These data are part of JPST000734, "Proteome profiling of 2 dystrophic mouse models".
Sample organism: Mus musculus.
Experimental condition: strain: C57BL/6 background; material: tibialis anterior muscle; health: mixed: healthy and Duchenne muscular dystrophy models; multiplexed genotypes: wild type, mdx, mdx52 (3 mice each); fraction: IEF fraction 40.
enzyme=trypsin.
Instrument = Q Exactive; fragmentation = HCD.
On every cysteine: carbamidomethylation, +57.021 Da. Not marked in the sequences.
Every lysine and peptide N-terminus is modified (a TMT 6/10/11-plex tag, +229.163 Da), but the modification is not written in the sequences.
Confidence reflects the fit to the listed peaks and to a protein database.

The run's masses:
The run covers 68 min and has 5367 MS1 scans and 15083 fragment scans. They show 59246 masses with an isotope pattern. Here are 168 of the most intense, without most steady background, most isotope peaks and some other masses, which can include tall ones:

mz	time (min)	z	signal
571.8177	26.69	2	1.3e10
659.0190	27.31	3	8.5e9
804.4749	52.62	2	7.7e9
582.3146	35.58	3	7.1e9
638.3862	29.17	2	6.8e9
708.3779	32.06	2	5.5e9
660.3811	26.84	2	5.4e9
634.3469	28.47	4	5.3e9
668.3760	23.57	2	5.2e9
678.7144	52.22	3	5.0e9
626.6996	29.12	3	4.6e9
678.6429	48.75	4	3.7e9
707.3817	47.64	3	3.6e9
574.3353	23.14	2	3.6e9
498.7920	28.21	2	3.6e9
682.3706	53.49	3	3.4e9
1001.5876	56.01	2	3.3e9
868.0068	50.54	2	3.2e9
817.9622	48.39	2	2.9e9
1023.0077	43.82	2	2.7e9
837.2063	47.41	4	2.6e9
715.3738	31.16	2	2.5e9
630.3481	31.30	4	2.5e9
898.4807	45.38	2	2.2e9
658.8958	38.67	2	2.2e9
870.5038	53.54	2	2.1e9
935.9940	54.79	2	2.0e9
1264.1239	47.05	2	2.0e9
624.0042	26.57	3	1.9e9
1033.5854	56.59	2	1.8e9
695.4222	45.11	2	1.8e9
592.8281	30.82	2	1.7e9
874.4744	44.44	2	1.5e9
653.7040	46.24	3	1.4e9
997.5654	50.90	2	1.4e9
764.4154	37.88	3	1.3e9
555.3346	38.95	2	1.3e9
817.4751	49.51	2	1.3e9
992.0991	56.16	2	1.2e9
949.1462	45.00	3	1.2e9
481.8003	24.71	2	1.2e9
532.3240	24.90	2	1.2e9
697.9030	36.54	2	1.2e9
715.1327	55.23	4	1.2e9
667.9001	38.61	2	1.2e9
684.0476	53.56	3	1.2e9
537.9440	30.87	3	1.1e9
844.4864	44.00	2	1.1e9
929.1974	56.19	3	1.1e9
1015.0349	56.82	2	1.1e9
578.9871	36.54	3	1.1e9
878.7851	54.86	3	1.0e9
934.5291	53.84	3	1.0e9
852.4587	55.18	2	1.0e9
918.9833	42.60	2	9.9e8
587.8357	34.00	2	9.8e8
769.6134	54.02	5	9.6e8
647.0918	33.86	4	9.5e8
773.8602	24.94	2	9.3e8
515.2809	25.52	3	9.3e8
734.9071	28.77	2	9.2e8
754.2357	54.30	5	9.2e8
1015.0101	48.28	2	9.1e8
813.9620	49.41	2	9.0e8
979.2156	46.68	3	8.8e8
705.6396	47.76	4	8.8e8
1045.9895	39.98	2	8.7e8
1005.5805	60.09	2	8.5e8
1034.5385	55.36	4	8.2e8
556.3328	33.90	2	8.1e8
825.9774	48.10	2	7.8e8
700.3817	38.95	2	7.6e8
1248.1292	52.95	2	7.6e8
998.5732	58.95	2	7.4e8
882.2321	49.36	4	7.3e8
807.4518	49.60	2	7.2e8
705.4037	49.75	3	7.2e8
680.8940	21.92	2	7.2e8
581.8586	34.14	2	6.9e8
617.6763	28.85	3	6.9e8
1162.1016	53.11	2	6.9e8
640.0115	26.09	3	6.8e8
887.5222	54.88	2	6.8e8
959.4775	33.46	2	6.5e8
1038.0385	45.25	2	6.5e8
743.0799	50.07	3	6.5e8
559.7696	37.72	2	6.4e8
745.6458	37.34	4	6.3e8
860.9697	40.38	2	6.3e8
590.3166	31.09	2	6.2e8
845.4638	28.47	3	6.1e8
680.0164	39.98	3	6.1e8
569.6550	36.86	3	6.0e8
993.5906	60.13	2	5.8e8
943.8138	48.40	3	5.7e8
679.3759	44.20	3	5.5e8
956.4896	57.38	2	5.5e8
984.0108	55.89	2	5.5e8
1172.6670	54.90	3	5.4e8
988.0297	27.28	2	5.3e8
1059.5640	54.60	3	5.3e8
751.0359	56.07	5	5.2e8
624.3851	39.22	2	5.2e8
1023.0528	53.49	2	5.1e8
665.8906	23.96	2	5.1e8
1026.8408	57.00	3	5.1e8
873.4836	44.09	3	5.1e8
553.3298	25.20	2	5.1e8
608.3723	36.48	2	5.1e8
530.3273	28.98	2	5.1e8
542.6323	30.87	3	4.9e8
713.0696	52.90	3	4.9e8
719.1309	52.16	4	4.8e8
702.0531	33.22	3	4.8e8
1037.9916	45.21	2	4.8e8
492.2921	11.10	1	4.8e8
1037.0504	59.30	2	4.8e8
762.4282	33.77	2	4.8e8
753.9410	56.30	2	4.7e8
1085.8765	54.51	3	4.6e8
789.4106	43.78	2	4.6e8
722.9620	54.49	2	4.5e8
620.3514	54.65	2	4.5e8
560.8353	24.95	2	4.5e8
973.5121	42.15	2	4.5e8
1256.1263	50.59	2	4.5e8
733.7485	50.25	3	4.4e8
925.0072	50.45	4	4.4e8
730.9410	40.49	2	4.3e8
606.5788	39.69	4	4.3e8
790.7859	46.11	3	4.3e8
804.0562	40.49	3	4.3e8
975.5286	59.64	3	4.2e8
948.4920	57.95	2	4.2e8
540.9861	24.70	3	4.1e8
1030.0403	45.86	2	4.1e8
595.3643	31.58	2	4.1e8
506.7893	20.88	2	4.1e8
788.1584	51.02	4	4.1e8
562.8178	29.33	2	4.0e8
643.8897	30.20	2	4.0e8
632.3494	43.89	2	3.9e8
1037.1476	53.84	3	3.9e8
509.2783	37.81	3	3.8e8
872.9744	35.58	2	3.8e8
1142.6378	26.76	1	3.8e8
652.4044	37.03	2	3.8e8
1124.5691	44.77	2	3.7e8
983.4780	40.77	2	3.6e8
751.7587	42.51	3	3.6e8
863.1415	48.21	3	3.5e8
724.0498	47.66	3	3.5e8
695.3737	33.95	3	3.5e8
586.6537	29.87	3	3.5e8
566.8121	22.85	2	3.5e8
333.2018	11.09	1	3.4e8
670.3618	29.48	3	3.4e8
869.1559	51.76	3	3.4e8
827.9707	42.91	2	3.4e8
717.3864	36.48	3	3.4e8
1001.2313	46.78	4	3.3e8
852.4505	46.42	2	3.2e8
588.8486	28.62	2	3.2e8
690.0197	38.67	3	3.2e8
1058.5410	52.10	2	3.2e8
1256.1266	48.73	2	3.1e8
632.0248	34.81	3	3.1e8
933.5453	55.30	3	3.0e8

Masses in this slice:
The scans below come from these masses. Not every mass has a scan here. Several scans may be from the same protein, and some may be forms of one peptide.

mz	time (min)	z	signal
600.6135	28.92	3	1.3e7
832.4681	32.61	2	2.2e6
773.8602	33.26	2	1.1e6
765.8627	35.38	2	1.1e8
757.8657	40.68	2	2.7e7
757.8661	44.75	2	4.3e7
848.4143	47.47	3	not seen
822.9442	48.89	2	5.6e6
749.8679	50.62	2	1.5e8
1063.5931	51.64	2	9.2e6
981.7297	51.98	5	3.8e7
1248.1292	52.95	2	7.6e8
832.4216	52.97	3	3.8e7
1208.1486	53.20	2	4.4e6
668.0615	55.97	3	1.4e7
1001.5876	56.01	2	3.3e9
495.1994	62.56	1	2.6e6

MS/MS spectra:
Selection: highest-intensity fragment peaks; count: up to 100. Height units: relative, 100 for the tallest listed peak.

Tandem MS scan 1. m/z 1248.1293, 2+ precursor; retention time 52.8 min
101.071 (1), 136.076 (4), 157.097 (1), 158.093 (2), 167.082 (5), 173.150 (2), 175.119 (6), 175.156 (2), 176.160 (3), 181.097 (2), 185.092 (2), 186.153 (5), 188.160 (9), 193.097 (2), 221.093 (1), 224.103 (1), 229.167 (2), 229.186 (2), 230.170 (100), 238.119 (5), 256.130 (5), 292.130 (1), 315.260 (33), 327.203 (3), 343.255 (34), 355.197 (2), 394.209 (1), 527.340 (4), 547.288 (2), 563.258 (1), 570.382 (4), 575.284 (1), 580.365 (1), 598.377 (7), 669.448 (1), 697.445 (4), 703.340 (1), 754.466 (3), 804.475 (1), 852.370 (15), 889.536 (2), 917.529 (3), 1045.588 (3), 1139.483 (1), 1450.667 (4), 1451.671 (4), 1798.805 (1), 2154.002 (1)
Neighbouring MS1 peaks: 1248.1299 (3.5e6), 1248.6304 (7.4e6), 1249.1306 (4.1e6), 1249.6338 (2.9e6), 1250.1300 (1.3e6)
Leading candidate: IPSAVGYQPTLATDMGTMQER 99%
Source protein: ATP synthase F(1) complex catalytic subunit beta, mitochondrial (Atp5f1b, P56480)
Fragment assignments:
m/z 230.170: cleaved tag
m/z 343.255: b1
m/z 315.260: a1
m/z 852.370: y7
m/z 598.377: b4
m/z 175.119: y1
m/z 167.082: int(PS-H2O)
m/z 238.119: int(PSA-H2O)
m/z 256.130: int(PSA)
m/z 1451.671: y13 iso1
m/z 570.382: a4
m/z 697.445: b5
m/z 527.340: b3
m/z 1450.667: y13
m/z 136.076: imm. Y
m/z 754.466: b6
m/z 917.529: b7
m/z 1045.588: b8
m/z 355.197: int(PSAV)
m/z 185.092: int(PS)
m/z 193.097: int(GY-CO)
m/z 889.536: a7
m/z 158.093: y1-NH3
m/z 669.448: a5
m/z 580.365: b4-H2O
m/z 575.284: int(PSAVGY)
m/z 157.097: int(VG)
m/z 1139.483: y10
m/z 292.130: int(YQ)
m/z 1798.805: y16
m/z 563.258: y4
m/z 221.093: int(GY)
m/z 101.071: imm. Q

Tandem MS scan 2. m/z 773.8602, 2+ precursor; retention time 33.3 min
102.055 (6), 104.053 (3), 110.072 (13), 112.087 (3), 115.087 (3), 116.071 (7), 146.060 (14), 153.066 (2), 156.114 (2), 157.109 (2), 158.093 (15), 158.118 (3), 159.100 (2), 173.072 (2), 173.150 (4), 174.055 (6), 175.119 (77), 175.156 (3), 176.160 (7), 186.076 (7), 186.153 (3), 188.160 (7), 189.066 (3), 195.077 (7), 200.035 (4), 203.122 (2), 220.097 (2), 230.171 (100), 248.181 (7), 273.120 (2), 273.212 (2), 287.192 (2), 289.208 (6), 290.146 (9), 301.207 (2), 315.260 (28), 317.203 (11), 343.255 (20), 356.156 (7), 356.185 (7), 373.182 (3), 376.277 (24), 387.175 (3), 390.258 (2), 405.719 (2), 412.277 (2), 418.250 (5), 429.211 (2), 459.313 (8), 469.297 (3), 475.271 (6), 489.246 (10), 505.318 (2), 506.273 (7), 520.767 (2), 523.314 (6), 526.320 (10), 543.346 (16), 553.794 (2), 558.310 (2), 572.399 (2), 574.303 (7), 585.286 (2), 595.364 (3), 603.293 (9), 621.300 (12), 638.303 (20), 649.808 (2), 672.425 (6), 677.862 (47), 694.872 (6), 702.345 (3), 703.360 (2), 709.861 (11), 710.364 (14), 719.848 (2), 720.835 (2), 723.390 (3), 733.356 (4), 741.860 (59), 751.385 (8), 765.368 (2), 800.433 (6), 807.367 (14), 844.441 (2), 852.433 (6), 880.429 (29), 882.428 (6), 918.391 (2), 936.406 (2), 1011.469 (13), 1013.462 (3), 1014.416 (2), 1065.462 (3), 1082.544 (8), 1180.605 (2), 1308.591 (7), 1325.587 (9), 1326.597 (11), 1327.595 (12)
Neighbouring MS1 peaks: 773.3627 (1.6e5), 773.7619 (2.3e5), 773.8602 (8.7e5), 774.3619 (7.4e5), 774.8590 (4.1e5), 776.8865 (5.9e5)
Leading candidate: STGM(+31.99)IEMVM(+15.99)DR 80%; STGM(+31.99)IEM(+15.99)VMDR 5%
These differ only in where the modification sits.
Source protein: Myomesin 2 (Myom2, Q14BI5)
Fragment assignments, assuming the first:
m/z 230.171: cleaved tag
m/z 175.119: y1
m/z 741.860: precursor-CH4SO^2+
m/z 880.429: b6
m/z 638.303: b4
m/z 158.093: y1-NH3
m/z 1011.469: b7
m/z 317.203: b1
m/z 603.293: y5-CH4SO
m/z 290.146: y2
m/z 751.385: b5
m/z 102.055: imm. E
m/z 852.433: a6
m/z 475.271: b3
m/z 289.208: a1
m/z 418.250: b2
m/z 112.087: imm. R-NH3
m/z 373.182: y3-CH4SO
m/z 104.053: imm. M
m/z 723.390: a5
m/z 157.109: y1-H2O
m/z 390.258: a2
m/z 273.120: y2-NH3

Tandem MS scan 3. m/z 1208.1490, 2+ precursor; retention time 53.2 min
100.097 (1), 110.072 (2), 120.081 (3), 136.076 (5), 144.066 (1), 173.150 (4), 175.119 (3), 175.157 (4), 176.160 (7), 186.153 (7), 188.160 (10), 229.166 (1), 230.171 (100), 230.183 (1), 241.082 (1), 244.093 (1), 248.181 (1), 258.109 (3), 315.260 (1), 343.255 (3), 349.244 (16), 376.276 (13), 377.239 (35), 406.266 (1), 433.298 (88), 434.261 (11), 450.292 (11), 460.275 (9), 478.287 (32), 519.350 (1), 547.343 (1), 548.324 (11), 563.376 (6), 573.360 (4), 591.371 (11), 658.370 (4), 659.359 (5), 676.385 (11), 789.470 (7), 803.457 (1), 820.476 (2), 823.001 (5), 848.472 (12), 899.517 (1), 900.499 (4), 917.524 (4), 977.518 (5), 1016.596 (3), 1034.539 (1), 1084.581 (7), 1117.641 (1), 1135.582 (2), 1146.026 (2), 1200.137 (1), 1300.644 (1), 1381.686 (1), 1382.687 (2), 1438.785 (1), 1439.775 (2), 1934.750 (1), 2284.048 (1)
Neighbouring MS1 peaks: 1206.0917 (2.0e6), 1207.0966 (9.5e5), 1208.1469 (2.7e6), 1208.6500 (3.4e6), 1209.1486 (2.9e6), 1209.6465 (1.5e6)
Leading candidate: FTIE(+14.02)NEGTYTVQIQDGK 85%
Source protein: Myomesin 2 (Myom2, Q14BI5)
Fragment assignments:
m/z 230.171: cleaved tag
m/z 433.298: y2
m/z 377.239: b1
m/z 478.287: b2
m/z 349.244: a1
m/z 376.276: y1
m/z 848.472: b5
m/z 591.371: b3
m/z 676.385: y4
m/z 450.292: a2
m/z 548.324: y3
m/z 460.275: b2-H2O
m/z 789.470: y5
m/z 563.376: a3
m/z 136.076: imm. Y
m/z 977.518: b6
m/z 659.359: y4-NH3
m/z 917.524: y6
m/z 900.499: y6-NH3
m/z 658.370: y4-H2O
m/z 573.360: b3-H2O
m/z 1016.596: y7
m/z 120.081: imm. F
m/z 258.109: int(E(+14.02)N)
m/z 1135.582: b8
m/z 1382.687: b10-H2O iso1
m/z 820.476: a5
m/z 244.093: int(NE)
m/z 899.517: y6-H2O
m/z 1381.686: b10-H2O
m/z 1438.785: y11
m/z 1034.539: b7
m/z 1117.641: y8

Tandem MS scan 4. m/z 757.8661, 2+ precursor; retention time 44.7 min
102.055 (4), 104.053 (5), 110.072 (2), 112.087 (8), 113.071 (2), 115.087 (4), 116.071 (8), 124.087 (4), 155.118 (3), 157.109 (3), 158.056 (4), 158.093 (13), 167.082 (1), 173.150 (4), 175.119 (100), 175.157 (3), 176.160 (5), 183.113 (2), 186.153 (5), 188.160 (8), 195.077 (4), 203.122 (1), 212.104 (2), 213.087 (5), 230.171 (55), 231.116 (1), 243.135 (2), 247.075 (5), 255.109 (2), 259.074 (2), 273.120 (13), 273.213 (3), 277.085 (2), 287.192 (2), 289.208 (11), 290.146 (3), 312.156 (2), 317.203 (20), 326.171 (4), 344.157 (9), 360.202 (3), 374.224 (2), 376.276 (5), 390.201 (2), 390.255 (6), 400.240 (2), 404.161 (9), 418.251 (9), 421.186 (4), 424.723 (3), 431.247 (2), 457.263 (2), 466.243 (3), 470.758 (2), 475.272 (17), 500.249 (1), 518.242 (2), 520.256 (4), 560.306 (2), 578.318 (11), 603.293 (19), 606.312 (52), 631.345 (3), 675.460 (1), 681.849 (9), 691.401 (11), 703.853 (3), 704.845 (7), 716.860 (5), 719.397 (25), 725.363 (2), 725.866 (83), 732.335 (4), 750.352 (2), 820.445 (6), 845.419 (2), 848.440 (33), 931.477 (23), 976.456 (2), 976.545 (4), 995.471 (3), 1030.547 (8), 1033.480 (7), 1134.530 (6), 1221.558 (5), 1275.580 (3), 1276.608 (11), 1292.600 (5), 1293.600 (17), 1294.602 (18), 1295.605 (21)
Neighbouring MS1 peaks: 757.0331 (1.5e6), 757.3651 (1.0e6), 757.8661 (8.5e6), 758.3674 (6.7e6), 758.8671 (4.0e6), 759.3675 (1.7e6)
Leading candidate: STGMIEM(+15.99)VMDR 99%
Source protein: Myomesin 2 (Myom2, Q14BI5)
Fragment assignments:
m/z 175.119: y1
m/z 725.866: precursor-CH4SO^2+
m/z 230.171: cleaved tag
m/z 606.312: b4
m/z 848.440: b6
m/z 719.397: b5
m/z 931.477: b7-CH4SO
m/z 317.203: b1
m/z 603.293: y5-CH4SO
m/z 475.272: b3
m/z 273.120: y2-NH3
m/z 158.093: y1-NH3
m/z 1276.608: b10-CH4SO
m/z 578.318: a4
m/z 289.208: a1
m/z 691.401: a5
m/z 404.161: y3-NH3
m/z 418.251: b2
m/z 112.087: imm. R-NH3
m/z 1030.547: b8-CH4SO
m/z 1033.480: y9-CH4SO
m/z 390.255: a2
m/z 1134.530: y10-CH4SO
m/z 820.445: a6
m/z 104.053: imm. M
m/z 247.075: int(MD)
m/z 520.256: y4
m/z 421.186: y3
m/z 102.055: imm. E
m/z 732.335: y6-CH4SO
m/z 995.471: b7
m/z 290.146: y2
m/z 157.109: y1-H2O
m/z 845.419: y7-CH4SO
m/z 277.085: int(EM(+15.99))
m/z 400.240: b2-H2O
m/z 259.074: int(EM(+15.99)-H2O)
m/z 243.135: int(IE)
m/z 976.456: y8-CH4SO
m/z 457.263: b3-H2O
m/z 203.122: int(VM-CO)
m/z 231.116: int(VM)

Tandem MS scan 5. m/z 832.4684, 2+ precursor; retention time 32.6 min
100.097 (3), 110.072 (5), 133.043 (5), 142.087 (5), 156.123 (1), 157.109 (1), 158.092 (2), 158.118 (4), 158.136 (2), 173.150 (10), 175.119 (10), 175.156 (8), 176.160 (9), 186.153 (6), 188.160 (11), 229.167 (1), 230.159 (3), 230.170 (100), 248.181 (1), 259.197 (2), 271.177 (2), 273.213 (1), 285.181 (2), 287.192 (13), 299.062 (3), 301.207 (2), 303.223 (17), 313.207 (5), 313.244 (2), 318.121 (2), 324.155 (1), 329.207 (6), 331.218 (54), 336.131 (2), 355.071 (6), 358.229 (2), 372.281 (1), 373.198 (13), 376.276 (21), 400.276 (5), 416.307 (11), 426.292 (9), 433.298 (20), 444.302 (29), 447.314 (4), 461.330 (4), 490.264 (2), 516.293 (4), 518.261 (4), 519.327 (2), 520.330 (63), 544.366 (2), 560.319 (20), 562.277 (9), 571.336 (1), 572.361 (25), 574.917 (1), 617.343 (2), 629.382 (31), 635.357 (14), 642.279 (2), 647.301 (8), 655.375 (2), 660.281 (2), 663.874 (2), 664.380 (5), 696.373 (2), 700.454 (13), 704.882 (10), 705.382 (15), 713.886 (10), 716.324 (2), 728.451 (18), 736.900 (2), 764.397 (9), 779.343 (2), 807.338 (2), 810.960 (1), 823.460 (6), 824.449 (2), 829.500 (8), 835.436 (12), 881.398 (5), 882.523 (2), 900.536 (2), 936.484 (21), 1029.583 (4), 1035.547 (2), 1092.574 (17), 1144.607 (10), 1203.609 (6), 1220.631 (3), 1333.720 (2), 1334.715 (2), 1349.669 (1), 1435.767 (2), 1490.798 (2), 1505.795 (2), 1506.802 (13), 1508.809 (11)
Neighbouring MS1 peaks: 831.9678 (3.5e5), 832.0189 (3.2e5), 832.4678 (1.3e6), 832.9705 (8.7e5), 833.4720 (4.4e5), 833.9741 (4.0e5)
Leading candidate: TIQGVTAEDSGK 99%
Source protein: Myomesin 2 (Myom2, Q14BI5)
Fragment assignments:
m/z 230.170: cleaved tag
m/z 520.330: y3
m/z 331.218: b1
m/z 629.382: b4
m/z 444.302: b2
m/z 572.361: b3
m/z 376.276: y1
m/z 936.484: y7
m/z 433.298: y2
m/z 728.451: b5
m/z 1092.574: y9
m/z 303.223: a1
m/z 635.357: y4
m/z 700.454: a5
m/z 835.436: y6
m/z 416.307: a2
m/z 1144.607: b9
m/z 764.397: y5
m/z 426.292: b2-H2O
m/z 829.500: b6
m/z 1203.609: y10-NH3
m/z 823.460: precursor-H2O^2+
m/z 1029.583: b8
m/z 1220.631: y10
m/z 544.366: a3
m/z 1334.715: y11 iso1
m/z 1333.720: y11
m/z 900.536: b7
m/z 882.523: b7-H2O
m/z 1035.547: y8
m/z 617.343: y4-H2O

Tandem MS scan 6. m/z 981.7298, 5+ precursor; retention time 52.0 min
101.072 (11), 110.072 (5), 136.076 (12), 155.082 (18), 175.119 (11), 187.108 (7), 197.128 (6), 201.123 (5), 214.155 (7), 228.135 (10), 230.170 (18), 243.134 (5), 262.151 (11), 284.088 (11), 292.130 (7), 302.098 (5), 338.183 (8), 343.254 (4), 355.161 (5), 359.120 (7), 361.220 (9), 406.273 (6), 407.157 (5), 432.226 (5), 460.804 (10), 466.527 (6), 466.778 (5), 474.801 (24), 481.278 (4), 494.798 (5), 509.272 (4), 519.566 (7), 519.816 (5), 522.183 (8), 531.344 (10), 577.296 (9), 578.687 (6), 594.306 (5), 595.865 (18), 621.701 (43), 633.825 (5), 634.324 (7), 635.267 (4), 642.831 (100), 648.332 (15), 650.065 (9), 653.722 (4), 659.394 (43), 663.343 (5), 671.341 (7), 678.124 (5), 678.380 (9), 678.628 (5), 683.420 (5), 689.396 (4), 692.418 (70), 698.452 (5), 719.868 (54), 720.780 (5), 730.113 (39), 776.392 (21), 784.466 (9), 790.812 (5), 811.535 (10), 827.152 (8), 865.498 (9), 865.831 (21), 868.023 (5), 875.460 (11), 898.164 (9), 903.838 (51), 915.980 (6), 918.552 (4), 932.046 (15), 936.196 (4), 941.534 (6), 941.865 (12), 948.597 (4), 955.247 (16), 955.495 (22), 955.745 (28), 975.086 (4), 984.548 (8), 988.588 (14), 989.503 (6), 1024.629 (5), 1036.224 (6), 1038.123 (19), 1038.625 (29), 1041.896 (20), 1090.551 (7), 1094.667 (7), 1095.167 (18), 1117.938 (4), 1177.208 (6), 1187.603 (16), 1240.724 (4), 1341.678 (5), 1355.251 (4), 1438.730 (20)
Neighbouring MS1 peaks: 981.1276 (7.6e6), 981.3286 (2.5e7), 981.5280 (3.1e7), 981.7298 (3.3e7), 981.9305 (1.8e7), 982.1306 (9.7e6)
Leading candidate: RLQAIHLEGEKEIVIYQDDLEGDVQIPGPPTNVQASEVSR with an M+3 precursor 95%
Source protein: Myomesin 2 (Myom2, Q14BI5)
Fragment assignments:
m/z 642.831: y12^2+
m/z 692.418: b14^3+
m/z 719.868: y14^2+
m/z 903.838: b19^3+
m/z 621.701: b12^3+
m/z 659.394: b13^3+
m/z 730.113: b15^3+
m/z 1038.625: b14^2+ iso1
m/z 474.801: b6^2+
m/z 776.392: y7
m/z 865.831: b18^3+ iso1
m/z 1438.730: y14
m/z 1041.896: b23^3+
m/z 1038.123: b14^2+
m/z 1095.167: b15^2+ iso1
m/z 155.082: int(PG)
m/z 595.865: b8^2+
m/z 230.170: cleaved tag
m/z 1187.603: y11
m/z 648.332: y6
m/z 932.046: b12^2+
m/z 988.588: b13^2+
m/z 941.865: b20^3+ iso1
m/z 136.076: imm. Y
m/z 101.072: imm. Q
m/z 262.151: y2
m/z 175.119: y1
m/z 284.088: int(EGD-H2O)
m/z 875.460: y8
m/z 228.135: int(VQ)
m/z 811.535: b5
m/z 531.344: b7^2+
m/z 784.466: b16^3+
m/z 361.220: y3
m/z 865.498: b18^3+
m/z 577.296: y5
m/z 827.152: b17^3+
m/z 522.183: int(YQDD)
m/z 984.548: b21^3+
m/z 292.130: int(YQ)
m/z 1090.551: y10
m/z 359.120: int(QDD)
m/z 187.108: int(VS)
m/z 634.324: y12-NH3^2+
m/z 1094.667: b15^2+
m/z 671.341: y13^2+
m/z 406.273: b5^2+
m/z 989.503: y9
m/z 941.534: b20^3+
m/z 578.687: b11^3+
m/z 302.098: int(EGD)
m/z 594.306: y11^2+
m/z 110.072: imm. H
m/z 243.134: int(LE)
m/z 407.157: int(YQD)
m/z 1341.678: y13
m/z 633.825: y12-H2O^2+
m/z 698.452: b4
m/z 509.272: int(PPTNV)
m/z 1355.251: b19^2+
m/z 948.597: b6

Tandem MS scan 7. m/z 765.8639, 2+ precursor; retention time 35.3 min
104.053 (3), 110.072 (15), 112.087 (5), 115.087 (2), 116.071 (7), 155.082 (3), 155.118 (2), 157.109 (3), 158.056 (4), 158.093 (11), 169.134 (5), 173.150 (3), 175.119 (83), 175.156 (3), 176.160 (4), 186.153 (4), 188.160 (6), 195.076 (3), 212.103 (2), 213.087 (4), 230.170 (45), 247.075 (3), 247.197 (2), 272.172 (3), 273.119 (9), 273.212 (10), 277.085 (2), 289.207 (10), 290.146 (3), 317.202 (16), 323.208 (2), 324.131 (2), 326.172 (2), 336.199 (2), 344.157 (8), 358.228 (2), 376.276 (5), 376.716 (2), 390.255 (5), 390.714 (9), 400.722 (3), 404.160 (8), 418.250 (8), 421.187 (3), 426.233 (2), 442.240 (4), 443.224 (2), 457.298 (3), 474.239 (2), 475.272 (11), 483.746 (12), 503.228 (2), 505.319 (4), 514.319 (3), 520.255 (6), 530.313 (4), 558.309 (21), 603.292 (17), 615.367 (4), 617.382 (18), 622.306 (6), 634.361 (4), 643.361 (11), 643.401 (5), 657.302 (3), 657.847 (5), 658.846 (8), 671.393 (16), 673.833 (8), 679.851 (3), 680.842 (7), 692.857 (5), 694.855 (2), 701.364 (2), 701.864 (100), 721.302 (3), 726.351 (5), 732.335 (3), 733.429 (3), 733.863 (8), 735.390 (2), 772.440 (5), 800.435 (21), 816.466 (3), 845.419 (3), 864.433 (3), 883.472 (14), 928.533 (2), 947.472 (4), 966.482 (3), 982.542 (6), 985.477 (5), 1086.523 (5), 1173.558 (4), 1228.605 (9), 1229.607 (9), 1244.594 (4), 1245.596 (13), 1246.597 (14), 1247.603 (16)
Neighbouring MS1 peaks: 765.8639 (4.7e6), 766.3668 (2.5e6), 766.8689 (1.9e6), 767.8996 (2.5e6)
Compared with scan 4, this peptide measures about 16.00 Da heavier. The peaks in common include that scan's b1, b2, b3, y1, y2, y3 and y4. Moved by the same mass: scan 4's b4 to 622.306, b5 to 735.390, b6 to 864.433.
Leading candidate: STGM(+15.99)IEM(+15.99)VMDR 99%
Source protein: Myomesin 2 (Myom2, Q14BI5)
Fragment assignments:
m/z 175.119: y1
m/z 230.170: cleaved tag
m/z 558.309: b4-CH4SO
m/z 800.435: b6-CH4SO
m/z 603.292: y5-CH4SO
m/z 317.202: b1
m/z 671.393: b5-CH4SO
m/z 475.272: b3
m/z 158.093: y1-NH3
m/z 289.207: a1
m/z 273.119: y2-NH3
m/z 733.863: precursor-CH4SO^2+
m/z 418.250: b2
m/z 404.160: y3-NH3
m/z 622.306: b4
m/z 520.255: y4
m/z 112.087: imm. R-NH3
m/z 390.255: a2
m/z 947.472: b7-CH4SO
m/z 845.419: y7-CH4SO
m/z 290.146: y2
m/z 157.109: y1-H2O
m/z 732.335: y6-CH4SO
m/z 421.187: y3
m/z 104.053: imm. M
m/z 864.433: b6
m/z 735.390: b5
m/z 503.228: y4-NH3

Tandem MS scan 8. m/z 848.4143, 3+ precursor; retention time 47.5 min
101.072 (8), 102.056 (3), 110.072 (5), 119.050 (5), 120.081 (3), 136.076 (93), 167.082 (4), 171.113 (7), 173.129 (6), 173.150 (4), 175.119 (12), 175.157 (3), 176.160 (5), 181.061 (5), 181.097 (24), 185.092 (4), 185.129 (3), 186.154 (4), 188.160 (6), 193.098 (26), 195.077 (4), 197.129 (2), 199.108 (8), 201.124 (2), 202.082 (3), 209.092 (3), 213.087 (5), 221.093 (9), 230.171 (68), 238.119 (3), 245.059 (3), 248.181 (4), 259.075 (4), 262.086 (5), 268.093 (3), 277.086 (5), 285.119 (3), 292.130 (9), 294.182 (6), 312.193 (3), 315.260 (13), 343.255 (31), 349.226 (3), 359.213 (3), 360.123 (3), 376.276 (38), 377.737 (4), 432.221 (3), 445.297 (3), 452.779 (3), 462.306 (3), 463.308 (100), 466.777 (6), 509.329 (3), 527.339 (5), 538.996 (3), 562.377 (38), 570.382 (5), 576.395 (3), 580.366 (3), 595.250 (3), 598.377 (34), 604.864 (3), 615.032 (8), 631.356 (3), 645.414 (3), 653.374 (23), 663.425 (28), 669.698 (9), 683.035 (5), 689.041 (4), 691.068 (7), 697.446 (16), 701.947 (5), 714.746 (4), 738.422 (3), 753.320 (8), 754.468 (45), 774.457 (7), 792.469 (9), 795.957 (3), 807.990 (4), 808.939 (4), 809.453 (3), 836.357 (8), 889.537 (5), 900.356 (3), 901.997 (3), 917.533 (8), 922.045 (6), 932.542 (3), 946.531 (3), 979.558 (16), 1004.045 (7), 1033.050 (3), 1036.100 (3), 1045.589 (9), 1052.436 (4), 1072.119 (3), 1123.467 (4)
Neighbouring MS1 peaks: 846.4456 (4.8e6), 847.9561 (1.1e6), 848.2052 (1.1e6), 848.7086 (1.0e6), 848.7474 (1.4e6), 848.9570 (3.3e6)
Relative to scan 1, this peptide measures about 47.98 Da heavier. Recurring here: scan 1's b1, b3, b4, b5, b6, b7, b8 and y1. Shifted by that mass: scan 1's y7 to 900.356.
Leading candidate: IPSAVGYQPTLATDM(+15.99)GTM(+31.99)QER 90%
Source protein: ATP synthase F(1) complex catalytic subunit beta, mitochondrial (Atp5f1b, P56480)
Fragment assignments:
m/z 136.076: imm. Y
m/z 230.171: cleaved tag
m/z 754.468: b6
m/z 598.377: b4
m/z 343.255: b1
m/z 697.446: b5
m/z 315.260: a1
m/z 175.119: y1
m/z 1045.589: b8
m/z 917.533: b7
m/z 836.357: y7-CH4SO
m/z 101.072: imm. Q
m/z 753.320: y6
m/z 294.182: int(PTL-H2O)
m/z 889.537: a7
m/z 570.382: a4
m/z 527.339: b3
m/z 1052.436: y9-CH4SO
m/z 1123.467: y10-CH4SO
m/z 595.250: y4
m/z 312.193: int(PTL)
m/z 900.356: y7
m/z 432.221: y3
m/z 102.056: imm. E
m/z 580.366: b4-H2O
m/z 509.329: b3-H2O

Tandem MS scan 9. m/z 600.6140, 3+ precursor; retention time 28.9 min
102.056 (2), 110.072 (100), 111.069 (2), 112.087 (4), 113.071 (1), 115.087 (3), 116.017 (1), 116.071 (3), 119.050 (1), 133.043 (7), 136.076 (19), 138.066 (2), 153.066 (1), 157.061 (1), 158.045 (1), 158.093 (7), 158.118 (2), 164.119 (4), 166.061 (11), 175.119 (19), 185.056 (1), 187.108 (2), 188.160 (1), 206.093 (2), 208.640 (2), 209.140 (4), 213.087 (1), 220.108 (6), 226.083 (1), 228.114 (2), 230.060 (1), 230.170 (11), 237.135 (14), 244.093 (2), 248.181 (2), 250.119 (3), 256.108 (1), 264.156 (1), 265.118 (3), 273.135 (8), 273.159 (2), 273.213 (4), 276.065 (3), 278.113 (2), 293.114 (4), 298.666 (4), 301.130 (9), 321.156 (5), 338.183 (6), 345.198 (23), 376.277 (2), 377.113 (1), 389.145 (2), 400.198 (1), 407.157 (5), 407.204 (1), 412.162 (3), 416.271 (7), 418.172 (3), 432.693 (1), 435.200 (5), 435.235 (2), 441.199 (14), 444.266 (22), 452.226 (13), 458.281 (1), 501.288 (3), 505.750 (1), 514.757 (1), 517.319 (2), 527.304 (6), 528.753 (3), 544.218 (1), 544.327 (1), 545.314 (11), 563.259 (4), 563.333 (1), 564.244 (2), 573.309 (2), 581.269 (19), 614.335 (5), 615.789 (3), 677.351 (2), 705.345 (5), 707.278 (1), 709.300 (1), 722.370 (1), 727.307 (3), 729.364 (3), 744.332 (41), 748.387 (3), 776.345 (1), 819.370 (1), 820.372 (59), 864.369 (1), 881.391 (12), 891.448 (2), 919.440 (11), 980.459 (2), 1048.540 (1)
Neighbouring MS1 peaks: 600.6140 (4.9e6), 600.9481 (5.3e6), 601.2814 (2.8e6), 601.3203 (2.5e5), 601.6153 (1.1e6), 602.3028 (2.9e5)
Leading candidate: DVTCDVHYENYR 99%
Source protein: Septin-5 (Septin5, Q9Z2Q6)
Fragment assignments:
m/z 110.072: imm. H
m/z 820.372: b5
m/z 744.332: y5
m/z 345.198: b1
m/z 444.266: b2
m/z 136.076: imm. Y
m/z 175.119: y1
m/z 581.269: y4
m/z 441.199: y6^2+
m/z 237.135: int(VH)
m/z 452.226: y3
m/z 881.391: y6
m/z 230.170: cleaved tag
m/z 545.314: b3
m/z 919.440: b6
m/z 301.130: int(HY)
m/z 273.135: int(HY-CO)
m/z 416.271: a2
m/z 158.093: y1-NH3
m/z 133.043: imm. C(cam)
m/z 338.183: y2
m/z 527.304: b3-H2O
m/z 435.200: y3-NH3
m/z 321.156: y2-NH3
m/z 705.345: b4
m/z 407.157: int(YEN)
m/z 209.140: int(VH-CO)
m/z 293.114: int(YE)
m/z 563.259: y4-H2O
m/z 112.087: imm. R-NH3
m/z 250.119: int(NY-CO)
m/z 727.307: y5-NH3
m/z 276.065: int(CD)
m/z 265.118: int(YE-CO)
m/z 528.753: b7^2+
m/z 677.351: a4
m/z 891.448: a6
m/z 244.093: int(EN)
m/z 278.113: int(NY)
m/z 102.056: imm. E
m/z 980.459: y7
m/z 517.319: a3
m/z 389.145: int(YEN-H2O)
m/z 564.244: y4-NH3
m/z 544.218: int(HYEN)
m/z 377.113: int(TCD)
m/z 400.198: int(VHY)
m/z 226.083: int(EN-H2O)
m/z 864.369: y6-NH3

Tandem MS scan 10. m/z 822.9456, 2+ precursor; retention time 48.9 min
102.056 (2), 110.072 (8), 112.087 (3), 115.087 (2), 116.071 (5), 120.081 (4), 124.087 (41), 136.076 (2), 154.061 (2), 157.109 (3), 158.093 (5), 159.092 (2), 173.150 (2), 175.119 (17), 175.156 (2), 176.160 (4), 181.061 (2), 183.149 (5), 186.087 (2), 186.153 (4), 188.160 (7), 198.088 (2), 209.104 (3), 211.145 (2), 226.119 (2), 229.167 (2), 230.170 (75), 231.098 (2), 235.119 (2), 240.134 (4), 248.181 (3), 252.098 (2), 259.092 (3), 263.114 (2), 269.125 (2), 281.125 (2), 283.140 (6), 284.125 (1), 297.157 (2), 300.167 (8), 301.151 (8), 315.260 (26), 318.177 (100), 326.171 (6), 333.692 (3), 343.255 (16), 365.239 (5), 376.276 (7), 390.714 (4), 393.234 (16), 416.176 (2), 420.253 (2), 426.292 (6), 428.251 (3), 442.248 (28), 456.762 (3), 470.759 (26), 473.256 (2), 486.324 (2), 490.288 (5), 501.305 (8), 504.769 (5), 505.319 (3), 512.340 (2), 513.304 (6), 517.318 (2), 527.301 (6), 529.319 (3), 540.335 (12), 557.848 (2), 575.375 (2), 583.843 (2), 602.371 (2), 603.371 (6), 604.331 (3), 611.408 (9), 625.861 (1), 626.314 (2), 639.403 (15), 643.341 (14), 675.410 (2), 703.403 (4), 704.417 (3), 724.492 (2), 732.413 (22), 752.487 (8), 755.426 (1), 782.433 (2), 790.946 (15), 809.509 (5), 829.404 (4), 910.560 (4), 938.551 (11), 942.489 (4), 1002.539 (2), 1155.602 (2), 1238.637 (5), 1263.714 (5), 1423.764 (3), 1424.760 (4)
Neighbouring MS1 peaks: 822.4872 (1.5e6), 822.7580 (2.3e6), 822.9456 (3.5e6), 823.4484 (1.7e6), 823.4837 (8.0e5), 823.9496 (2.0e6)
Leading candidate: IM(+15.99)NVIGEPIDE(+14.02)R 90%
Source protein: ATP synthase F(1) complex catalytic subunit beta, mitochondrial (Atp5f1b, P56480)
Fragment assignments:
m/z 318.177: y2
m/z 230.170: cleaved tag
m/z 315.260: a1
m/z 175.119: y1
m/z 343.255: b1
m/z 790.946: precursor-CH4SO^2+
m/z 639.403: b4-CH4SO
m/z 643.341: y5
m/z 540.335: b3-CH4SO
m/z 938.551: b7-CH4SO
m/z 752.487: b5-CH4SO
m/z 300.167: y2-H2O
m/z 301.151: y2-NH3
m/z 426.292: b2-CH4SO
m/z 326.171: int(PID)
m/z 158.093: y1-NH3
m/z 809.509: b6-CH4SO
m/z 1238.637: y11-CH4SO
m/z 1263.714: b10-CH4SO
m/z 490.288: b2
m/z 829.404: y7
m/z 942.489: y8
m/z 703.403: b4
m/z 604.331: b3
m/z 157.109: y1-H2O
m/z 112.087: imm. R-NH3
m/z 626.314: y5-NH3
m/z 675.410: a4
m/z 416.176: y3-NH3
m/z 102.056: imm. E
m/z 1155.602: y10
m/z 284.125: int(GEP)

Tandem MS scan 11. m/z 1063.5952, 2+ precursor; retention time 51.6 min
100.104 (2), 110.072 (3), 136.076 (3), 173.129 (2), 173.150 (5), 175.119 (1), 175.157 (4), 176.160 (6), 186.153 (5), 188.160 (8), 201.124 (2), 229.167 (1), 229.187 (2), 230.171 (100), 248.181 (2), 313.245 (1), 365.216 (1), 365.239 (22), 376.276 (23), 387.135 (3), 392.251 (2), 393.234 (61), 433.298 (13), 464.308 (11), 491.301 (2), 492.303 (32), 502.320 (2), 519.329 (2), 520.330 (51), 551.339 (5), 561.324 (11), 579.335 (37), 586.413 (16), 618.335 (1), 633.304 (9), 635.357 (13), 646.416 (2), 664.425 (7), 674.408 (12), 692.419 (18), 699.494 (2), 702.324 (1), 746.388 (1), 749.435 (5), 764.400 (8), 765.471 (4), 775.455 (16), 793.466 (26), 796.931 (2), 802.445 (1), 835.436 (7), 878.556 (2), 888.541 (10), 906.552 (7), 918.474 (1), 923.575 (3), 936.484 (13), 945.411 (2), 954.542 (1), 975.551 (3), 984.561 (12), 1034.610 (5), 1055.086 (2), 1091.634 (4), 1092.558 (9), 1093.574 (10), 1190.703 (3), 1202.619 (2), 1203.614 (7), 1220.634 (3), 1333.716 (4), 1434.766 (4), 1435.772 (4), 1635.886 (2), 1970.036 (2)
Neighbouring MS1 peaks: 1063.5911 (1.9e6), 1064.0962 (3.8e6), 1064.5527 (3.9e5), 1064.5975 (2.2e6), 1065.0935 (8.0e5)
Relative to scan 5, the neutral mass is about 462.25 Da heavier. The peaks in common include scan 5's y2, y3, y4, y5, y6, y7, y10 and y11. Shifted by that mass: that scan's b1 to 793.466 (b5 here), b2 to 906.552 (b6 here), b3 to 1034.610 (b7 here), b4 to 1091.634 (b8 here), b5 to 1190.703 (b9 here).
Leading candidate: YVSLTIQGVTAEDSGK 99%
Source protein: Myomesin 2 (Myom2, Q14BI5)
Fragment assignments:
m/z 230.171: cleaved tag
m/z 393.234: b1
m/z 520.330: y3
m/z 579.335: b3
m/z 492.303: b2
m/z 793.466: b5
m/z 376.276: y1
m/z 365.239: a1
m/z 692.419: b4
m/z 775.455: b5-H2O
m/z 936.484: y7
m/z 433.298: y2
m/z 635.357: y4
m/z 674.408: b4-H2O
m/z 464.308: a2
m/z 561.324: b3-H2O
m/z 888.541: b6-H2O
m/z 764.400: y5
m/z 664.425: a4
m/z 906.552: b6
m/z 835.436: y6
m/z 1203.614: y10-NH3
m/z 1034.610: b7
m/z 551.339: a3
m/z 765.471: a5
m/z 1091.634: b8
m/z 1333.716: y11
m/z 1435.772: y12 iso1
m/z 1434.766: y12
m/z 136.076: imm. Y
m/z 1220.634: y10
m/z 1190.703: b9
m/z 878.556: a6
m/z 502.320: y3-H2O
m/z 173.129: int(SL-CO)
m/z 1055.086: precursor-NH3^2+
m/z 1202.619: y10-H2O
m/z 201.124: int(SL)
m/z 918.474: y7-H2O
m/z 618.335: y4-NH3
m/z 746.388: y5-H2O

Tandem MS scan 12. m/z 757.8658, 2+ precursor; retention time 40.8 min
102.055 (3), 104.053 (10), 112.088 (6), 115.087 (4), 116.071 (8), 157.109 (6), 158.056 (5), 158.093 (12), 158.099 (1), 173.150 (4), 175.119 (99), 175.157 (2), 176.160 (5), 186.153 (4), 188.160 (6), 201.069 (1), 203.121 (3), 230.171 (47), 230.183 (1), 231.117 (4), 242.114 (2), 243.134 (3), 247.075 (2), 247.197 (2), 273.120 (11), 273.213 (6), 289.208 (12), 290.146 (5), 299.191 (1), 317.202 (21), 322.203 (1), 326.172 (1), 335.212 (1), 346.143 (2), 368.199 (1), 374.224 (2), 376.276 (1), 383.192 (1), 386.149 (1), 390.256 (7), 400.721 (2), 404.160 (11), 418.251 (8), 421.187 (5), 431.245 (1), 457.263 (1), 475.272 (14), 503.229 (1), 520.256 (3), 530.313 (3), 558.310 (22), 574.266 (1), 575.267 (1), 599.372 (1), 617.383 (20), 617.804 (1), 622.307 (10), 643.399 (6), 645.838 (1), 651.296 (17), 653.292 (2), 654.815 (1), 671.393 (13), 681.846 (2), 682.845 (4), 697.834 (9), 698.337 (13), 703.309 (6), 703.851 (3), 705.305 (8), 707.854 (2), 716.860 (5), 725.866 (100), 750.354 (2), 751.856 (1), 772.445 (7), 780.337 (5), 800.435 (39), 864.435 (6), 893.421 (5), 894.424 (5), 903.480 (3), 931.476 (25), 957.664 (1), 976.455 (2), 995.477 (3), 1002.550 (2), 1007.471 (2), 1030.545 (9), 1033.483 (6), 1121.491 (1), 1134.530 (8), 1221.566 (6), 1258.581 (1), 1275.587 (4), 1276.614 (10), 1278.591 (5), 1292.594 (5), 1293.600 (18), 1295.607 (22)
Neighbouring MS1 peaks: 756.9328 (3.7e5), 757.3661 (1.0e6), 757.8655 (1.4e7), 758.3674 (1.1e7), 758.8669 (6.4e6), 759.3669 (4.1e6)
The same precursor as scan 4, but 4 min earlier. A modification may sit on another residue here, which would move the fragments between the two sites. Recurring here: scan 4's b1, b2, b3, b7, y1, y2, y3 and y4.
Leading candidate: STGM(+15.99)IEMVMDR 99%
Source protein: Myomesin 2 (Myom2, Q14BI5)
Fragment assignments:
m/z 725.866: precursor-CH4SO^2+
m/z 175.119: y1
m/z 230.171: cleaved tag
m/z 800.435: b6-CH4SO
m/z 931.476: b7-CH4SO
m/z 558.310: b4-CH4SO
m/z 317.202: b1
m/z 651.296: y5
m/z 475.272: b3
m/z 671.393: b5-CH4SO
m/z 289.208: a1
m/z 158.093: y1-NH3
m/z 273.120: y2-NH3
m/z 404.160: y3-NH3
m/z 104.053: imm. M
m/z 1276.614: b10-CH4SO
m/z 622.307: b4
m/z 1030.545: b8-CH4SO
m/z 1134.530: y10-CH4SO
m/z 418.251: b2
m/z 390.256: a2
m/z 1033.483: y9-CH4SO
m/z 112.088: imm. R-NH3
m/z 864.435: b6
m/z 157.109: y1-H2O
m/z 290.146: y2
m/z 894.424: y7 iso1
m/z 421.187: y3
m/z 780.337: y6
m/z 893.421: y7
m/z 520.256: y4
m/z 102.055: imm. E
m/z 995.477: b7
m/z 346.143: int(VMD)
m/z 976.455: y8-CH4SO
m/z 457.263: b3-H2O
m/z 503.229: y4-NH3

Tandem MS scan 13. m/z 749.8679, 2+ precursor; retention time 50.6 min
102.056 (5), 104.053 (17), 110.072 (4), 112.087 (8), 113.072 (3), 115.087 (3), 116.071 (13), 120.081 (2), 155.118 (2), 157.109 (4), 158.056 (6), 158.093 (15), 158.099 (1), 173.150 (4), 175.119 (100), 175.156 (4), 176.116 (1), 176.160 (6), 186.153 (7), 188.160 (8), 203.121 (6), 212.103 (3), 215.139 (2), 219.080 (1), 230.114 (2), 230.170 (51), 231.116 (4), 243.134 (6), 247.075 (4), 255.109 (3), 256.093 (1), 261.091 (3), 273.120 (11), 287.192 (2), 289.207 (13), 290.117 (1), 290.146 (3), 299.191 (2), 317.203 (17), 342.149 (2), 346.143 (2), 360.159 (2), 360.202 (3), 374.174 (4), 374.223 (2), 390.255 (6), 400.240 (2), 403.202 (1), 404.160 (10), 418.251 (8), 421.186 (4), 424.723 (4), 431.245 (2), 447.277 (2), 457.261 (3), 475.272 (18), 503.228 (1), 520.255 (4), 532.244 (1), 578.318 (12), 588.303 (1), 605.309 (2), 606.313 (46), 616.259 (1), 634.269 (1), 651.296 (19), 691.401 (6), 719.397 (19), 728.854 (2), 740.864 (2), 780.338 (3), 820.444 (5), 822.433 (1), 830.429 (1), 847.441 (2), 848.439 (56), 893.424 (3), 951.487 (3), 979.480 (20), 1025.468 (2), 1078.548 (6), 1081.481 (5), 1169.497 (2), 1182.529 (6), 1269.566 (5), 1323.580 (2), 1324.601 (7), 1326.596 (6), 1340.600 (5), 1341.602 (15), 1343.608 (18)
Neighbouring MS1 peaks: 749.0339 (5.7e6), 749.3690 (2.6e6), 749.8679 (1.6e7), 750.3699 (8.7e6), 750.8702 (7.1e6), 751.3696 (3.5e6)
Against scan 12, the neutral mass is about 16.00 Da lighter. Shared peaks include scan 12's b3, y1, y2, y3, y4, y5, y6 and y7. Shifted by that mass: scan 12's b4 to 606.313, b6 to 848.439, b7 to 979.480.
Leading candidate: STGMIEMVMDR 99%
Source protein: Myomesin 2 (Myom2, Q14BI5)
Fragment assignments:
m/z 175.119: y1
m/z 848.439: b6
m/z 230.170: cleaved tag
m/z 606.313: b4
m/z 979.480: b7
m/z 651.296: y5
m/z 719.397: b5
m/z 475.272: b3
m/z 317.203: b1
m/z 104.053: imm. M
m/z 158.093: y1-NH3
m/z 289.207: a1
m/z 578.318: a4
m/z 273.120: y2-NH3
m/z 404.160: y3-NH3
m/z 112.087: imm. R-NH3
m/z 418.251: b2
m/z 203.121: int(MV-CO)
m/z 243.134: int(IE)
m/z 1078.548: b8
m/z 691.401: a5
m/z 1182.529: y10
m/z 390.255: a2
m/z 820.444: a6
m/z 102.056: imm. E
m/z 1081.481: y9
m/z 231.116: int(MV)
m/z 520.255: y4
m/z 247.075: int(MD)
m/z 421.186: y3
m/z 157.109: y1-H2O
m/z 374.174: int(MIE)
m/z 290.146: y2
m/z 780.338: y6
m/z 951.487: a7
m/z 893.424: y7
m/z 261.091: int(EM)
m/z 457.261: b3-H2O
m/z 360.159: int(EMV)
m/z 400.240: b2-H2O
m/z 346.143: int(VMD)
m/z 740.864: precursor-H2O^2+
m/z 447.277: a3
m/z 342.149: int(EMV-H2O)
m/z 215.139: int(IE-CO)
m/z 830.429: b6-H2O
m/z 219.080: int(MD-CO)
m/z 290.117: int(TGM)
m/z 403.202: int(TGMI)
m/z 503.228: y4-NH3
m/z 532.244: y9-H2O^2+
m/z 634.269: y5-NH3
m/z 588.303: b4-H2O

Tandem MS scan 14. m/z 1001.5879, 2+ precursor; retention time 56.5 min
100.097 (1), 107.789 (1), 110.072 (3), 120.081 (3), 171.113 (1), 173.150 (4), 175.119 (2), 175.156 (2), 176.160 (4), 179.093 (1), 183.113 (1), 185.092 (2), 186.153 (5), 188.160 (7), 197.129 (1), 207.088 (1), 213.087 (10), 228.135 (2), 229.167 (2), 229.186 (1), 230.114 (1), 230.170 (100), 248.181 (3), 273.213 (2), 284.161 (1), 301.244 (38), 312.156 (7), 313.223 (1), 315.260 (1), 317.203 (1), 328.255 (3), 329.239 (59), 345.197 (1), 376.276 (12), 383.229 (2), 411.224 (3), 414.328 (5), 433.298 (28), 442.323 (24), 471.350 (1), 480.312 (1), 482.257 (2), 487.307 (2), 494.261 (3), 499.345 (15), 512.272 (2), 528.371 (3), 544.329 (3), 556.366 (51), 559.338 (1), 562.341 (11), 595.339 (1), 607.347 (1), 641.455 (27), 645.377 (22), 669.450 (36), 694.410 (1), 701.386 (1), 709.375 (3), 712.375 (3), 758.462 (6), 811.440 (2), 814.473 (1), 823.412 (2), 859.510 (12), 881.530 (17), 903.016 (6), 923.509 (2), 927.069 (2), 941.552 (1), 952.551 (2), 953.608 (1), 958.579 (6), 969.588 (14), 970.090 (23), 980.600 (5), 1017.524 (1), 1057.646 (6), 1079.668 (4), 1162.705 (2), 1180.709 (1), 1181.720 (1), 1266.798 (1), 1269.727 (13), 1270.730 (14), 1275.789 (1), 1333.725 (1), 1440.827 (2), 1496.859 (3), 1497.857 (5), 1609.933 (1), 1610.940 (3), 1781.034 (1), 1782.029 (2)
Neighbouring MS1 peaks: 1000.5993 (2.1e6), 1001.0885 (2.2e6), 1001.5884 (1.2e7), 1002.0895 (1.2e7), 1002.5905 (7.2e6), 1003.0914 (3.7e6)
Leading candidate: VIGGLPDVVTIM(+15.99)EGK 99%
Source protein: Myomesin 2 (Myom2, Q14BI5)
Fragment assignments:
m/z 230.170: cleaved tag
m/z 329.239: b1
m/z 556.366: b4
m/z 301.244: a1
m/z 669.450: b5
m/z 433.298: y2
m/z 641.455: a5
m/z 442.323: b2
m/z 970.090: precursor-CH4SO^2+ iso1
m/z 645.377: y4-CH4SO
m/z 881.530: b7
m/z 499.345: b3
m/z 969.588: precursor-CH4SO^2+
m/z 1270.730: y10-CH4SO iso1
m/z 1269.727: y10-CH4SO
m/z 376.276: y1
m/z 859.510: y6-CH4SO
m/z 562.341: y3
m/z 213.087: int(PD)
m/z 312.156: int(PDV)
m/z 758.462: y5-CH4SO
m/z 958.579: y7-CH4SO
m/z 1057.646: y8-CH4SO
m/z 414.328: a2
m/z 980.600: b8
m/z 1079.668: b9
m/z 411.224: int(PDVV)
m/z 528.371: a4
m/z 709.375: y4
m/z 544.329: y3-H2O
m/z 1496.859: y13-CH4SO
m/z 228.135: int(IGG)
m/z 923.509: y6
m/z 185.092: int(PD-CO)
m/z 1162.705: b10-H2O
m/z 1440.827: b12
m/z 512.272: int(PDVVT)
m/z 1333.725: y10
m/z 1181.720: b10 iso1
m/z 1180.709: b10
m/z 1609.933: y14-CH4SO
m/z 1275.789: b11-H2O
m/z 171.113: int(IG)
m/z 471.350: a3

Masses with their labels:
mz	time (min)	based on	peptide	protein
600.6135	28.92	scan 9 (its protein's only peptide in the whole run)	DVTCDVHYENYR	Septin5 (rests on one peptide)
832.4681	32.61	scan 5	TIQGVTAEDSGK	Myom2
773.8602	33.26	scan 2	STGM(+31.99)IEMVM(+15.99)DR (site uncertain)	Myom2
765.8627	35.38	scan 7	STGM(+15.99)IEM(+15.99)VMDR	Myom2
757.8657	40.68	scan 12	STGM(+15.99)IEMVMDR	Myom2
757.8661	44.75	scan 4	STGMIEM(+15.99)VMDR	Myom2
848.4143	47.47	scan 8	IPSAVGYQPTLATDM(+15.99)GTM(+31.99)QER	Atp5f1b
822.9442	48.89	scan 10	IM(+15.99)NVIGEPIDE(+14.02)R	Atp5f1b
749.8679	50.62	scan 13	STGMIEMVMDR	Myom2
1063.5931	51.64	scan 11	YVSLTIQGVTAEDSGK	Myom2
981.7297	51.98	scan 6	RLQAIHLEGEKEIVIYQDDLEGDVQIPGPPTNVQASEVSR with an M+3 precursor	Myom2
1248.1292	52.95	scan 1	IPSAVGYQPTLATDMGTMQER	Atp5f1b
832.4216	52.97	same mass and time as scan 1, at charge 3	IPSAVGYQPTLATDMGTMQER	Atp5f1b
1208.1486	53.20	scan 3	FTIE(+14.02)NEGTYTVQIQDGK	Myom2
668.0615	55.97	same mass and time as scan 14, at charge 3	VIGGLPDVVTIM(+15.99)EGK	Myom2
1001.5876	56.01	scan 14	VIGGLPDVVTIM(+15.99)EGK	Myom2
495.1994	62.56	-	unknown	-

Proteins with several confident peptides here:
- Scans 1, 8 and 10: 2 peptides of ATP synthase F(1) complex catalytic subunit beta, mitochondrial (Atp5f1b, P56480). These scans cover residues 144-155 and 325-345 of its 529 residues.
- Scans 2, 3, 4, 5, 6, 7, 11, 12, 13 and 14: 6 peptides of Myomesin 2 (Myom2, Q14BI5). These scans cover residues 485-524, 1069-1096, 1346-1360 and 1400-1415 of its 1463 residues.